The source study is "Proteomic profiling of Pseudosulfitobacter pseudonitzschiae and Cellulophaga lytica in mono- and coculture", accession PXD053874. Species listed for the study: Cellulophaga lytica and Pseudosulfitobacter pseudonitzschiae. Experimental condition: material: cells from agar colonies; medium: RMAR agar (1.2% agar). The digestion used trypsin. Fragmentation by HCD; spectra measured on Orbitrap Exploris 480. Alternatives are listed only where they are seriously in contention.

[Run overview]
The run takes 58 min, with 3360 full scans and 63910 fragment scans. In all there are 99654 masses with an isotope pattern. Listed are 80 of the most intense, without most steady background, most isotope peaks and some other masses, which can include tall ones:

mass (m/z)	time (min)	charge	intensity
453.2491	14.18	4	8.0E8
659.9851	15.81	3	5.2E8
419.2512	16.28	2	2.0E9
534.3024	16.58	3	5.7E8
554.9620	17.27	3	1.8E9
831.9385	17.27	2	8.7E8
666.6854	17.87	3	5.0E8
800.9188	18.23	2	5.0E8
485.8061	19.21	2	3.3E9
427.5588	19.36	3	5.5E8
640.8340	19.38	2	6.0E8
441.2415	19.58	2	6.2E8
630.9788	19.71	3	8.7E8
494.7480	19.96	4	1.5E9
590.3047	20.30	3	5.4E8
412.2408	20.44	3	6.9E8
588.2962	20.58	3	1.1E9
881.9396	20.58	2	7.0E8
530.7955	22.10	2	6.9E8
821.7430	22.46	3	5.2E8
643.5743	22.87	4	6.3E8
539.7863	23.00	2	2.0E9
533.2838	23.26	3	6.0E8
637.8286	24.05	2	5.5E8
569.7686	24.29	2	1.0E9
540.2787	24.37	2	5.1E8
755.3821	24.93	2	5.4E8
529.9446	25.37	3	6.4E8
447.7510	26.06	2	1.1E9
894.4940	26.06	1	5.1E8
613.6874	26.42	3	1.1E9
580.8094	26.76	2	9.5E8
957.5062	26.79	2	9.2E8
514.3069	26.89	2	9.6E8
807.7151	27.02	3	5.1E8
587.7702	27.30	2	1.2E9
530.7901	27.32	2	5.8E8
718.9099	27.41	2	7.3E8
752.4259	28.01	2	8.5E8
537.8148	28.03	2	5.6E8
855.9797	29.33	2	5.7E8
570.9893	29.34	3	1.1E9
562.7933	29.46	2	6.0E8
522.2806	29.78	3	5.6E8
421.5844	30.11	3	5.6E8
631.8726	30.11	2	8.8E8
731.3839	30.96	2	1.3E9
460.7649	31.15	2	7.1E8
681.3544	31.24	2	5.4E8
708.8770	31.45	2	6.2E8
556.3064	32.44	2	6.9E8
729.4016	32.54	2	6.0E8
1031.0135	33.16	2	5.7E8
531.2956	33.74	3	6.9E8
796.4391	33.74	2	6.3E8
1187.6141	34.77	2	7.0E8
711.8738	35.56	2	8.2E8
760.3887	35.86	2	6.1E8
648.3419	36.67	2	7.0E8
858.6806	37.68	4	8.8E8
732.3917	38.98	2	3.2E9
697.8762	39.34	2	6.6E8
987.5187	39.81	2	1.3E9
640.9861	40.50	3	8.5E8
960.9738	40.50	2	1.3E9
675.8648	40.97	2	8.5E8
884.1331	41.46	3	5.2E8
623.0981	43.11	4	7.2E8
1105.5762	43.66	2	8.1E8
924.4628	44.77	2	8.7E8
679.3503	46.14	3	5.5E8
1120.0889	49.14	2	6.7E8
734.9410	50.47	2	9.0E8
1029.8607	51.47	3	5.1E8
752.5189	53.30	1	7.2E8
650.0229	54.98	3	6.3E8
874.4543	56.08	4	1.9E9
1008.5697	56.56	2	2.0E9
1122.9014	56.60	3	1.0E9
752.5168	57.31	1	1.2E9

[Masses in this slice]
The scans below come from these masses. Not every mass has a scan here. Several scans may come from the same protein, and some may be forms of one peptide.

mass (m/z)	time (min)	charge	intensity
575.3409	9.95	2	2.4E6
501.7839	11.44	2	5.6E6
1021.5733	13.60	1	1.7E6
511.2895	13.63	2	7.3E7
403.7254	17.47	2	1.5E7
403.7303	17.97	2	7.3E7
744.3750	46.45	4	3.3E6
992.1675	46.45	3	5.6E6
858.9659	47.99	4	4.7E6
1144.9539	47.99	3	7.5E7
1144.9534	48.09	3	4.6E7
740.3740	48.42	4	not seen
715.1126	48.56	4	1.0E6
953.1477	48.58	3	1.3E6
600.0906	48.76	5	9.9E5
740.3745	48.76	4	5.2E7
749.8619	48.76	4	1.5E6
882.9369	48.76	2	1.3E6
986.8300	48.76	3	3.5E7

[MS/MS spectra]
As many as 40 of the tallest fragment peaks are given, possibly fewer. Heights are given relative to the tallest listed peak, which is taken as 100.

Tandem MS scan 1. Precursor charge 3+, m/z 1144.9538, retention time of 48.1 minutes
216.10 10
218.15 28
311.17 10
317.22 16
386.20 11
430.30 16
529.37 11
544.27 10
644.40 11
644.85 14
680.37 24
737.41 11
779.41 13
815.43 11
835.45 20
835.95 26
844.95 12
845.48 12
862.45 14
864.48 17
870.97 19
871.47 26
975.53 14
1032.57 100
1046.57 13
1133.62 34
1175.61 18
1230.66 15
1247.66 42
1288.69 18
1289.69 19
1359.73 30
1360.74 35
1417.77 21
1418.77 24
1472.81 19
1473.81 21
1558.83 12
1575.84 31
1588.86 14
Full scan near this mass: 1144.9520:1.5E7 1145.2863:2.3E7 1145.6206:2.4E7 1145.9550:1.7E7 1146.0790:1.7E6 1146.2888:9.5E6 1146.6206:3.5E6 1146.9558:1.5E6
ID: ALENSLPHLAELALGGTAVGTGLNTPAGYDVLVAK, probability 0.99
Fragment matches: 216.10 [int(NT)], 218.15 [y2], 317.22 [y3], 386.20 [int(TGLN)], 430.30 [y4], 529.37 [y5], 644.40 [y6], 644.85 [b12^2+], 680.37 [b13^2+], 779.41 [y16-H2O^2+], 835.45 [b17-H2O^2+], 835.95 [b17-H2O^2+ iso1], 864.48 [y8], 870.97 [b18-H2O^2+], 871.47 [b18-NH3^2+], 975.53 [b9], 1032.57 [y10], 1046.57 [b10], 1133.62 [y11], 1175.61 [b11], 1247.66 [y12], 1288.69 [b12], 1289.69 [b12 iso1], 1359.73 [b13], 1360.74 [y13], 1417.77 [y14], 1418.77 [y14 iso1], 1472.81 [b14], 1473.81 [b14 iso1], 1575.84 [y16]

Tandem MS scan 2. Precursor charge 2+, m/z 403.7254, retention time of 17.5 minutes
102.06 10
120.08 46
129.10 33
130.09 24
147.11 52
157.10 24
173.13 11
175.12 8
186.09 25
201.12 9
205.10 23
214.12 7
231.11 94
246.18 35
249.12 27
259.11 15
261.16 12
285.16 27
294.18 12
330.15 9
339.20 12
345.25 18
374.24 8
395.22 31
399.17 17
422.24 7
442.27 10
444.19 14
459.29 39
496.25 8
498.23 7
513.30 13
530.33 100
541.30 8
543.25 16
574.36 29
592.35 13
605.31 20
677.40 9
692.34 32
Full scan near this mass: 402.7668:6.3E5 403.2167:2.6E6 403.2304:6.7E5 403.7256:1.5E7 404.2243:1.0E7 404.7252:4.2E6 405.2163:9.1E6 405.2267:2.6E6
ID: EFANVVK, probability 0.99
Fragment matches: 102.06 [a1], 120.08 [immonium F], 129.10 [y1-H2O], 130.09 [y1-NH3], 147.11 [y1], 186.09 [int(AN)], 214.12 [int(NV)], 246.18 [y2], 249.12 [a2], 259.11 [b2-H2O], 285.16 [int(ANV)], 330.15 [b3-H2O], 339.20 [y6^2+], 345.25 [y3], 442.27 [y4-NH3], 444.19 [b4-H2O], 459.29 [y4], 513.30 [y5-NH3], 530.33 [y5], 543.25 [b5-H2O], 677.40 [y6]

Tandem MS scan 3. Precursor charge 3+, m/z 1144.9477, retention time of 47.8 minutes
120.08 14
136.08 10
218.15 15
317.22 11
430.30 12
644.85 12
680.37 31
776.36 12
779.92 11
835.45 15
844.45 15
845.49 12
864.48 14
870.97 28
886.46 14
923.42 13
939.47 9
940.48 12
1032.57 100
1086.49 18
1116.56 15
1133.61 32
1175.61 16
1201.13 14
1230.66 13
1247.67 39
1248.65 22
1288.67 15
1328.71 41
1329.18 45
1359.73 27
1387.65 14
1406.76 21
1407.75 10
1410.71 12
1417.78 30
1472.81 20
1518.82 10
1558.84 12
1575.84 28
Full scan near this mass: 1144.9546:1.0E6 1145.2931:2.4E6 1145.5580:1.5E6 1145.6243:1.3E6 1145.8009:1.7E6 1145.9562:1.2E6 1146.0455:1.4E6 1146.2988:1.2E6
Same precursor as scan 1 and at about the same time. Recurring here: that scan's y3, y4, y8, y10, y11, y12, y14 and y16.
ID: ALENSLPHLAELALGGTAVGTGLNTPAGYDVLVAK, probability 0.90
Fragment matches: 136.08 [immonium Y], 218.15 [y2], 317.22 [y3], 430.30 [y4], 644.85 [b12^2+], 680.37 [b13^2+], 779.92 [y16-NH3^2+], 835.45 [b17-H2O^2+], 844.45 [b17^2+], 864.48 [y8], 870.97 [b18-H2O^2+], 1032.57 [y10], 1133.61 [y11], 1175.61 [b11], 1201.13 [b25^2+], 1230.66 [y12-NH3], 1247.67 [y12], 1288.67 [b12], 1359.73 [b13], 1417.78 [y14], 1472.81 [b14], 1518.82 [y15], 1558.84 [b32^2+], 1575.84 [y16]

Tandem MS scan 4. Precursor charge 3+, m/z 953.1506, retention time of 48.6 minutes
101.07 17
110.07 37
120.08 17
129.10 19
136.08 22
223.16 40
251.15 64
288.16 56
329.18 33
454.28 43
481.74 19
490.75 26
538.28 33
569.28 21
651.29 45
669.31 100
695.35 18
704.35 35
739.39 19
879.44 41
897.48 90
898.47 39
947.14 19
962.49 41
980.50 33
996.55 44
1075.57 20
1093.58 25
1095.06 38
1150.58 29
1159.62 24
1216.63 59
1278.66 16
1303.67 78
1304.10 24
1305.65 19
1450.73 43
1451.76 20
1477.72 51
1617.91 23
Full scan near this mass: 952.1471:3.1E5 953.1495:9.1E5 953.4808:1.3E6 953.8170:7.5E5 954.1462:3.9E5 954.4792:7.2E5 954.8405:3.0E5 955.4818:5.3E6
ID: HLMDATPLTLGQEFSGYVSQLDHGLK, probability 0.99
Fragment matches: 101.07 [immonium Q], 110.07 [immonium H], 120.08 [immonium F], 129.10 [y1-H2O], 136.08 [immonium Y], 223.16 [a2], 251.15 [b2], 329.18 [int(SQL)], 454.28 [y4], 481.74 [b9-H2O^2+], 490.75 [b9^2+], 538.28 [b10-H2O^2+], 651.29 [b6-H2O], 669.31 [b6], 695.35 [b13-H2O^2+], 704.35 [b13^2+], 879.44 [b8], 897.48 [y8], 947.14 [precursor-H2O^3+], 980.50 [b9], 996.55 [y9], 1075.57 [b10-H2O], 1093.58 [b10], 1095.06 [y20^2+], 1159.62 [y10], 1216.63 [y11], 1278.66 [b12], 1303.67 [y12], 1450.73 [y13]

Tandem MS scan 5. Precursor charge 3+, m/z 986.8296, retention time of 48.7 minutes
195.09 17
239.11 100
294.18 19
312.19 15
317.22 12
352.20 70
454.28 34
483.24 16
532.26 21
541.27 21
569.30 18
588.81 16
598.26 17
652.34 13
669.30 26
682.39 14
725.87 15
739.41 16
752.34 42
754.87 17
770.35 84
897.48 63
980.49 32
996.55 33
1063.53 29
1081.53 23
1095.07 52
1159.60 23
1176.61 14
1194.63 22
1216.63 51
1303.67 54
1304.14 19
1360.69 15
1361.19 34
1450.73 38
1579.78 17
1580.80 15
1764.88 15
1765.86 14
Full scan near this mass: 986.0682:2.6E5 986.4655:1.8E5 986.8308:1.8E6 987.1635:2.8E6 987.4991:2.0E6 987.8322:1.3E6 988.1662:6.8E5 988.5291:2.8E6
Relative to scan 4, this peptide measures about 101.04 Da heavier. Shared peaks include scan 4's y4, y8, y9, y10, y11, y12, y13 and y20^2+. Moved by the same mass, divided by the ion's charge: that scan's b2 to 352.20 (b3 here), b6 to 770.35 (b7 here), b8 to 980.49 (b9 here), b9 to 1081.53 (b10 here), b9^2+ to 541.27 (b10^2+ here).
ID: THLMDATPLTLGQEFSGYVSQLDHGLK, probability 0.99
Fragment matches: 195.09 [int(HG)], 239.11 [b2], 294.18 [int(TPL-H2O)], 312.19 [int(TPL)], 317.22 [y3], 352.20 [b3], 454.28 [y4], 483.24 [b4], 532.26 [b10-H2O^2+], 541.27 [b10^2+], 569.30 [y5], 588.81 [b11-H2O^2+], 598.26 [b5], 652.34 [y12^2+], 669.30 [b6], 682.39 [y6], 725.87 [y13^2+], 752.34 [b7-H2O], 754.87 [b14^2+], 770.35 [b7], 897.48 [y8], 980.49 [b9], 996.55 [y9], 1063.53 [b10-H2O], 1081.53 [b10], 1095.07 [y20^2+], 1159.60 [y10], 1176.61 [b11-H2O], 1194.63 [b11], 1216.63 [y11], 1303.67 [y12], 1304.14 [y24^2+], 1360.69 [y25^2+], 1361.19 [y25^2+ iso1], 1450.73 [y13], 1579.78 [y14]

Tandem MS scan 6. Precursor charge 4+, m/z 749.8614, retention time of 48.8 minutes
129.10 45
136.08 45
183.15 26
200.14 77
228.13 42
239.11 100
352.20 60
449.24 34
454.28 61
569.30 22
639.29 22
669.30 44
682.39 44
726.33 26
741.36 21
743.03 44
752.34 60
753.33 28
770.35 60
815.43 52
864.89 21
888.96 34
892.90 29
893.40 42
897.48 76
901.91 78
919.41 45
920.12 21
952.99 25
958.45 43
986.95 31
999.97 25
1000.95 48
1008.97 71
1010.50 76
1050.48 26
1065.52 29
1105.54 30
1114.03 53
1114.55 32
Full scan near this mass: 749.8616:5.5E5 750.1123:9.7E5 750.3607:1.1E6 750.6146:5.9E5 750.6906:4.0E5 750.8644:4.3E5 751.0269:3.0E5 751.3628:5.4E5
Against scan 5, the neutral mass is about 37.95 Da heavier. Shared peaks include scan 5's b2, b3, b6, b7, y4, y5, y6 and y8. Shifted by that mass, divided by the ion's charge: that scan's y20^2+ to 1114.03.
ID: THLMDATPLTLGQEFSGYVSQLDHGLK, carrying a calcium ion in place of two protons (+37.947 Da) at an undetermined site, probability 0.90
Fragment matches: 129.10 [y1-H2O], 136.08 [immonium Y], 228.13 [y6^3+], 239.11 [b2], 352.20 [b3], 449.24 [y8^2+], 454.28 [y4], 569.30 [y5], 669.30 [b6], 682.39 [y6], 743.03 [y20^3+], 752.34 [b7-H2O], 770.35 [b7], 864.89 [y15-NH3^2+], 892.90 [y16-H2O^2+], 893.40 [y16-NH3^2+], 897.48 [y8], 901.91 [y16^2+], 919.41 [b17^2+], 920.12 [y25^3+], 958.45 [y17^2+], 999.97 [y18-H2O^2+], 1000.95 [b18^2+], 1008.97 [y18^2+], 1050.48 [b19^2+], 1065.52 [y19^2+], 1105.54 [y20-NH3^2+], 1114.03 [y20^2+]

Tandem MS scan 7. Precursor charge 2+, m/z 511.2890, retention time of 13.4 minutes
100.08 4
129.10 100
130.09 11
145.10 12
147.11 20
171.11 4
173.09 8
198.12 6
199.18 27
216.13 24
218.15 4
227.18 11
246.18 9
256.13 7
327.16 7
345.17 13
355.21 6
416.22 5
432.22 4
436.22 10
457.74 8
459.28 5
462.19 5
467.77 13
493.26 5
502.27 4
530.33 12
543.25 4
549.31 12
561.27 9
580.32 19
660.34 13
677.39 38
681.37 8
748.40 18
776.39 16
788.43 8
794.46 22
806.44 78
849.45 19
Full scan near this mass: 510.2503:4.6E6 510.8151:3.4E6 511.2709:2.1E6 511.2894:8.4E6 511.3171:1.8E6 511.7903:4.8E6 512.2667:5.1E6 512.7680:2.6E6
Against scan 2, this peptide measures about 215.13 Da heavier. Recurring here: that scan's y1, y2, y5 and y6.
ID: SKEFANVVK, probability 0.99
Fragment matches: 129.10 [y1-H2O], 130.09 [y1-NH3], 147.11 [y1], 198.12 [b2-H2O], 216.13 [b2], 246.18 [y2], 327.16 [b3-H2O], 345.17 [b3], 432.22 [int(FANV)], 467.77 [y8^2+], 530.33 [y5], 677.39 [y6], 748.40 [a7], 776.39 [b7], 788.43 [y7-H2O], 806.44 [y7]
Probable second peptide in the scan: IILTPQHAK, 2+, precursor 510.82. Ions: 227.18 [b2], 355.21 [y3], 580.32 [y5], 681.37 [y6], 794.46 [y7]

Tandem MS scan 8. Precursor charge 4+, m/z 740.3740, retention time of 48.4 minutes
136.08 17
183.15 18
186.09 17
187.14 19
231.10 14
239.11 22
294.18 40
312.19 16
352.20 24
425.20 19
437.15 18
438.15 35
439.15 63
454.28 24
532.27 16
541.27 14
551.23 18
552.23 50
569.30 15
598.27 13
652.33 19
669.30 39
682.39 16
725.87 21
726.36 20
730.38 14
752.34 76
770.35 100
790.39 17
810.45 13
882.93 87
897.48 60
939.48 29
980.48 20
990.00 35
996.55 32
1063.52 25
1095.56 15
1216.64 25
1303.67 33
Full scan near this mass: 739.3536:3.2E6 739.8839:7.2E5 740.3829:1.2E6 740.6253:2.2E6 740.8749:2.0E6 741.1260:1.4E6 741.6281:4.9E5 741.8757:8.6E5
The same neutral mass as scan 5, in a different charge state and at about the same time. The peaks in common include scan 5's y5, y6, y8, y9, y11, y12, y12^2+ and y13^2+.
ID: THLMDATPLTLGQEFSGYVSQLDHGLK, probability 0.99
Fragment matches: 136.08 [immonium Y], 186.09 [int(GQ)], 239.11 [b2], 294.18 [int(TPL-H2O)], 312.19 [int(TPL)], 352.20 [b3], 425.20 [b8-H2O^2+], 454.28 [y4], 532.27 [b10-H2O^2+], 541.27 [b10^2+], 569.30 [y5], 598.27 [b5], 652.33 [y12^2+], 669.30 [b6], 682.39 [y6], 725.87 [y13^2+], 730.38 [y20^3+], 752.34 [b7-H2O], 770.35 [b7], 790.39 [y14^2+], 810.45 [y7], 882.93 [y16^2+], 897.48 [y8], 939.48 [y17^2+], 980.48 [b9], 990.00 [y18^2+], 996.55 [y9], 1063.52 [b10-H2O], 1216.64 [y11], 1303.67 [y12]

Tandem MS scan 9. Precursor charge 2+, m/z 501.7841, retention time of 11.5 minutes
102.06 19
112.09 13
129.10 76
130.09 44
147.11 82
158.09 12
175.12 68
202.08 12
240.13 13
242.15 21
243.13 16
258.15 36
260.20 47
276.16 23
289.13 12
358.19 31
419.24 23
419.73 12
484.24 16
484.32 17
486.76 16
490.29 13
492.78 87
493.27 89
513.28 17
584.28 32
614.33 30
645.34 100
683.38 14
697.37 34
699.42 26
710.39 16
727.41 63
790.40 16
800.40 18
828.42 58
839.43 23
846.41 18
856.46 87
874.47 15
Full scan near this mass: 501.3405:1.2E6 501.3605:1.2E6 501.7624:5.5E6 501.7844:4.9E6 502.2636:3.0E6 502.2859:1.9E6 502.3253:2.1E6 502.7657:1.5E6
ID: QLRDTLEK, probability 0.90 or QVRETLEK, probability 0.10
More than one sequence is compatible with the scan.
Fragment matches under the best match: 102.06 [immonium E], 112.09 [immonium R-NH3], 129.10 [y1-H2O], 130.09 [y1-NH3], 147.11 [y1], 242.15 [b2], 243.13 [int(LE)], 258.15 [y2-H2O], 276.16 [y2], 419.73 [b7-H2O^2+], 490.29 [y4], 492.78 [precursor-H2O^2+], 493.27 [precursor-NH3^2+], 513.28 [b4], 614.33 [b5], 699.42 [a6], 710.39 [b6-NH3], 727.41 [b6], 839.43 [b7-NH3], 856.46 [b7]
Probable second peptide in the scan: SNRPELMR, 2+, precursor 501.76. Ions: 175.12 [y1], 202.08 [b2], 358.19 [b3], 419.24 [y3], 584.28 [b5], 645.34 [y5], 697.37 [b6]

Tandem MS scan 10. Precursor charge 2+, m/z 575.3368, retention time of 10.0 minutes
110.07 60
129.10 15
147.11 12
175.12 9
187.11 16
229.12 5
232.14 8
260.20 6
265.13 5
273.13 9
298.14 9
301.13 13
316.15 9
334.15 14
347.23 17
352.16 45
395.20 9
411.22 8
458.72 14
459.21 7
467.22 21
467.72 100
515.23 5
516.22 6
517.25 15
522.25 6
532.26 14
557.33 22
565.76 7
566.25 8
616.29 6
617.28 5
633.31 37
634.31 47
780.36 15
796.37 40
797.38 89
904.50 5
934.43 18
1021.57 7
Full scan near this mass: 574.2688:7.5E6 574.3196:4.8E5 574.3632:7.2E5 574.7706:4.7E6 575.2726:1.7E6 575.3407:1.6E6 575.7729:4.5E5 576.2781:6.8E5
ID: KSKEFANVVK, probability 0.90
Fragment matches: 129.10 [y1-H2O], 147.11 [y1], 904.50 [b8], 1021.57 [y9]
Probable second peptide in the scan: DVHYTHYGR, 2+, precursor 574.27. Ions: 175.12 [y1], 232.14 [y2], 352.16 [b3], 395.20 [y3], 515.23 [b4], 532.26 [y4], 633.31 [y5], 796.37 [y6]

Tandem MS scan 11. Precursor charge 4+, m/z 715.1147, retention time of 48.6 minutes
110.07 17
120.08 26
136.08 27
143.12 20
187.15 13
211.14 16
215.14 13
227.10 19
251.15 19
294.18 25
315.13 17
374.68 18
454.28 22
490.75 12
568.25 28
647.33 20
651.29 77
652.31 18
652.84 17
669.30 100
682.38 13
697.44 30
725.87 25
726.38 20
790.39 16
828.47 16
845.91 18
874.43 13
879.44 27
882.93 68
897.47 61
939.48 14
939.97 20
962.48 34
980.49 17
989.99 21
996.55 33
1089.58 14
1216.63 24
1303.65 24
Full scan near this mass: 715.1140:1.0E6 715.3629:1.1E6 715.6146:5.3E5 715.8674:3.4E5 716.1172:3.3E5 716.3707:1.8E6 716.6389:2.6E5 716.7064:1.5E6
Same neutral mass as scan 4, in a different charge state and at about the same time. Shared peaks include scan 4's b8, b9, b9^2+, y4, y8, y9, y11 and y12.
ID: HLMDATPLTLGQEFSGYVSQLDHGLK, probability 0.99
Fragment matches: 110.07 [immonium H], 120.08 [immonium F], 136.08 [immonium Y], 187.15 [int(LT-CO)], 211.14 [int(PL)], 215.14 [int(LT)], 251.15 [b2], 315.13 [int(GQE)], 374.68 [b7-H2O^2+], 454.28 [y4], 490.75 [b9^2+], 568.25 [b5], 651.29 [b6-H2O], 669.30 [b6], 682.38 [y6], 725.87 [y13^2+], 790.39 [y14^2+], 845.91 [y15-NH3^2+], 874.43 [y16-NH3^2+], 879.44 [b8], 882.93 [y16^2+], 897.47 [y8], 939.48 [y17^2+], 962.48 [b9-H2O], 980.49 [b9], 989.99 [y18^2+], 996.55 [y9], 1216.63 [y11], 1303.65 [y12]

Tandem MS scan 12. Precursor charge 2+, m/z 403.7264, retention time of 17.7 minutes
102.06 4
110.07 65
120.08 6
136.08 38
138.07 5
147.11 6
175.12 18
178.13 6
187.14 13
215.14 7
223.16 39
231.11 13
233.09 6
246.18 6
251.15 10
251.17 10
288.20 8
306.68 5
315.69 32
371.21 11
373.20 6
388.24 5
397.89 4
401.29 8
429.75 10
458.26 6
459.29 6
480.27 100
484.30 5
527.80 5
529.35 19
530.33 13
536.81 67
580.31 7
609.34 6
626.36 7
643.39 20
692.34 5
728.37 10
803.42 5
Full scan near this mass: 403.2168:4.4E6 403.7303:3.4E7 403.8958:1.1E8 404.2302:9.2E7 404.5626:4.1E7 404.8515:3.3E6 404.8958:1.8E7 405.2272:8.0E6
Same precursor as scan 2 and at about the same time. Recurring here: that scan's y1, y2, y4 and y5.
ID: EFANVVK, probability 0.90
Fragment matches: 102.06 [a1], 120.08 [immonium F], 147.11 [y1], 246.18 [y2], 459.29 [y4], 530.33 [y5]

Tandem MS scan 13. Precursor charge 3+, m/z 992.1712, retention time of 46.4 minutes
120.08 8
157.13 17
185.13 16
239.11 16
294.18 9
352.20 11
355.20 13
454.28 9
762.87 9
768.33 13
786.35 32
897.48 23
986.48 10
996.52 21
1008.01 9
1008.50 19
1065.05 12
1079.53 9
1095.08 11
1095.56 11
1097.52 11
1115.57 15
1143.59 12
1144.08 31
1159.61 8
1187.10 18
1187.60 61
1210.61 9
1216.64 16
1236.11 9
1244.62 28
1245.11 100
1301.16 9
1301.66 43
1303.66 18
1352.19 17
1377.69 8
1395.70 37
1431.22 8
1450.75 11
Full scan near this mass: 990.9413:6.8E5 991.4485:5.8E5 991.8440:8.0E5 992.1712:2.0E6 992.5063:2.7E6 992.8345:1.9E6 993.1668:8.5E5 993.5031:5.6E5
Against scan 5, this peptide measures about 16.02 Da heavier. Recurring here: scan 5's b3, y4, y8, y10, y11, y12, y13 and y20^2+. Moved by the same mass, divided by the ion's charge: scan 5's b14^2+ to 762.87.
ID: THLM(ox)DATPLTLGQEFSGYVSQLDHGLK, probability 0.90
Fragment matches: 120.08 [immonium F], 239.11 [b2], 352.20 [b3], 454.28 [y4], 762.87 [b14^2+], 768.33 [b7-H2O], 786.35 [b7], 897.48 [y8], 986.48 [precursor-NH3^3+], 1079.53 [b10-H2O], 1095.08 [y20^2+], 1097.52 [b10], 1159.61 [y10], 1210.61 [b11], 1216.64 [y11], 1303.66 [y12], 1377.69 [b13-H2O], 1395.70 [b13], 1450.75 [y13]

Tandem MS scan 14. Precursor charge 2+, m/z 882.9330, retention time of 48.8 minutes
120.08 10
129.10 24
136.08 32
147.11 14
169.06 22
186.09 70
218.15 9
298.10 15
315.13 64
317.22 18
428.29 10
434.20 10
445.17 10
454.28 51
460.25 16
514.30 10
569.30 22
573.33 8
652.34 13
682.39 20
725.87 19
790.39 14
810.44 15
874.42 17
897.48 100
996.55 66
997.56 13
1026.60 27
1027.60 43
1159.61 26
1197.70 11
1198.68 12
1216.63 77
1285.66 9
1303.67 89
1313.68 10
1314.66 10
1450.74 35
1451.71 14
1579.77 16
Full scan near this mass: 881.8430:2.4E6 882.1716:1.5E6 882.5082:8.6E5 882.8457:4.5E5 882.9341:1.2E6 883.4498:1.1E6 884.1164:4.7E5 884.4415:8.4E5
Against scan 11, the neutral mass is about 1092.58 Da lighter. Recurring here: that scan's y4, y6, y8, y9, y11, y12, y13^2+ and y14^2+.
ID: GQEFSGYVSQLDHGLK, probability 0.99
Fragment matches: 120.08 [immonium F], 129.10 [y1-H2O], 136.08 [immonium Y], 147.11 [y1], 169.06 [b2-NH3], 186.09 [b2], 298.10 [b3-NH3], 315.13 [b3], 317.22 [y3], 445.17 [b4-NH3], 454.28 [y4], 569.30 [y5], 652.34 [y12^2+], 682.39 [y6], 725.87 [y13^2+], 790.39 [y14^2+], 810.44 [y7], 874.42 [precursor-NH3^2+], 897.48 [y8], 996.55 [y9], 1159.61 [y10], 1216.63 [y11], 1285.66 [y12-H2O], 1303.67 [y12], 1450.74 [y13], 1579.77 [y14]

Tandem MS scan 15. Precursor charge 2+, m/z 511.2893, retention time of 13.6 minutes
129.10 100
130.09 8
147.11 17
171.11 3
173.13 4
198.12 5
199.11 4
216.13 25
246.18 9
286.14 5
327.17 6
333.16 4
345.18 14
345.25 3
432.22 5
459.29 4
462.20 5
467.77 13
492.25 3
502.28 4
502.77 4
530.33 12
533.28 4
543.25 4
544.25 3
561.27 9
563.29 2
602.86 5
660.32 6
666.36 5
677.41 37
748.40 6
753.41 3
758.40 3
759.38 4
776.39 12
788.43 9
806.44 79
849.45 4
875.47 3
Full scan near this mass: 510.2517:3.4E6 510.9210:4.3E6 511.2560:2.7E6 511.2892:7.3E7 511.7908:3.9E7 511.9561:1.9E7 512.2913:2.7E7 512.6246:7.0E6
Same precursor as scan 7 and at about the same time. Shared peaks include that scan's b3, b7, y1, y2, y5, y6, y7 and y8^2+.
ID: SKEFANVVK, probability 0.99
Fragment matches: 129.10 [y1-H2O], 130.09 [y1-NH3], 147.11 [y1], 198.12 [b2-H2O], 199.11 [b2-NH3], 216.13 [b2], 246.18 [y2], 327.17 [b3-H2O], 333.16 [int(FAN)], 345.18 [b3], 345.25 [y3], 432.22 [int(FANV)], 459.29 [y4], 462.20 [int(EFAN)], 467.77 [y8^2+], 492.25 [b4], 502.28 [precursor-H2O^2+], 502.77 [precursor-NH3^2+], 530.33 [y5], 563.29 [b5], 677.41 [y6], 748.40 [a7], 759.38 [b7-NH3], 776.39 [b7], 788.43 [y7-H2O], 806.44 [y7], 875.47 [b8]

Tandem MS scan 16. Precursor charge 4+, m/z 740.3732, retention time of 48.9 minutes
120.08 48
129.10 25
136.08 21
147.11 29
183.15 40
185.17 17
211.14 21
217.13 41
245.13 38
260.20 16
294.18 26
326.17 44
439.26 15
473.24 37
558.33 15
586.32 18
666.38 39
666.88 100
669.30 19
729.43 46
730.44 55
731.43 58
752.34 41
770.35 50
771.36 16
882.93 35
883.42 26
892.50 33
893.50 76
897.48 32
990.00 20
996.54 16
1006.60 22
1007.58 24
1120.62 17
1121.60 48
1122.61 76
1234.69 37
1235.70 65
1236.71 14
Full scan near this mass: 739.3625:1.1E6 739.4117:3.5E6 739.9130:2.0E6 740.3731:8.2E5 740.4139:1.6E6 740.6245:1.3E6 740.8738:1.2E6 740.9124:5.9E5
The same precursor as scan 8. Shared peaks include scan 8's b6, b7, y8, y9, y16^2+ and y18^2+.
ID: THLMDATPLTLGQEFSGYVSQLDHGLK, probability 0.90
Fragment matches: 120.08 [immonium F], 129.10 [y1-H2O], 136.08 [immonium Y], 147.11 [y1], 260.20 [y2], 669.30 [b6], 752.34 [b7-H2O], 770.35 [b7], 882.93 [y16^2+], 897.48 [y8], 990.00 [y18^2+], 996.54 [y9]

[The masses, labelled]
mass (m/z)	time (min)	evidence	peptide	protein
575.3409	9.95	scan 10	KSKEFANVVK	fumC
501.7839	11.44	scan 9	QLRDTLEK	fumC
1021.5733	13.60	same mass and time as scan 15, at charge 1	SKEFANVVK	fumC
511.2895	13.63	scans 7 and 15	SKEFANVVK	fumC
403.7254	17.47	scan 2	EFANVVK	fumC
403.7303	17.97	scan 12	EFANVVK	fumC
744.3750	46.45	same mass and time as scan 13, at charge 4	THLM(ox)DATPLTLGQEFSGYVSQLDHGLK	fumC
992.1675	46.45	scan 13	THLM(ox)DATPLTLGQEFSGYVSQLDHGLK	fumC
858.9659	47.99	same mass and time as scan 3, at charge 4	ALENSLPHLAELALGGTAVGTGLNTPAGYDVLVAK	fumC
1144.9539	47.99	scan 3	ALENSLPHLAELALGGTAVGTGLNTPAGYDVLVAK	fumC
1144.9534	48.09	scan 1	ALENSLPHLAELALGGTAVGTGLNTPAGYDVLVAK	fumC
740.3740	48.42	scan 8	THLMDATPLTLGQEFSGYVSQLDHGLK	fumC
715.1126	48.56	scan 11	HLMDATPLTLGQEFSGYVSQLDHGLK	fumC
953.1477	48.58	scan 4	HLMDATPLTLGQEFSGYVSQLDHGLK	fumC
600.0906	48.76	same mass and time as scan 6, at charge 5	THLMDATPLTLGQEFSGYVSQLDHGLK, carrying a calcium ion in place of two protons (+37.947 Da) at an undetermined site	fumC
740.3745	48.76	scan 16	THLMDATPLTLGQEFSGYVSQLDHGLK	fumC
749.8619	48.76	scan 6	THLMDATPLTLGQEFSGYVSQLDHGLK with a calcium ion in place of two protons (+37.947 Da) (unlocalised)	fumC
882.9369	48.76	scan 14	GQEFSGYVSQLDHGLK	fumC
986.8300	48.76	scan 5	THLMDATPLTLGQEFSGYVSQLDHGLK	fumC

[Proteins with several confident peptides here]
- Scans 1, 2, 3, 4, 5, 6, 7, 8, 9, 10, 11, 12, 13, 14, 15 and 16: 8 peptides of Fumarate hydratase class II (fumC, F0RAG1). These scans cover residues 167-184 and 188-249 of its 465 residues.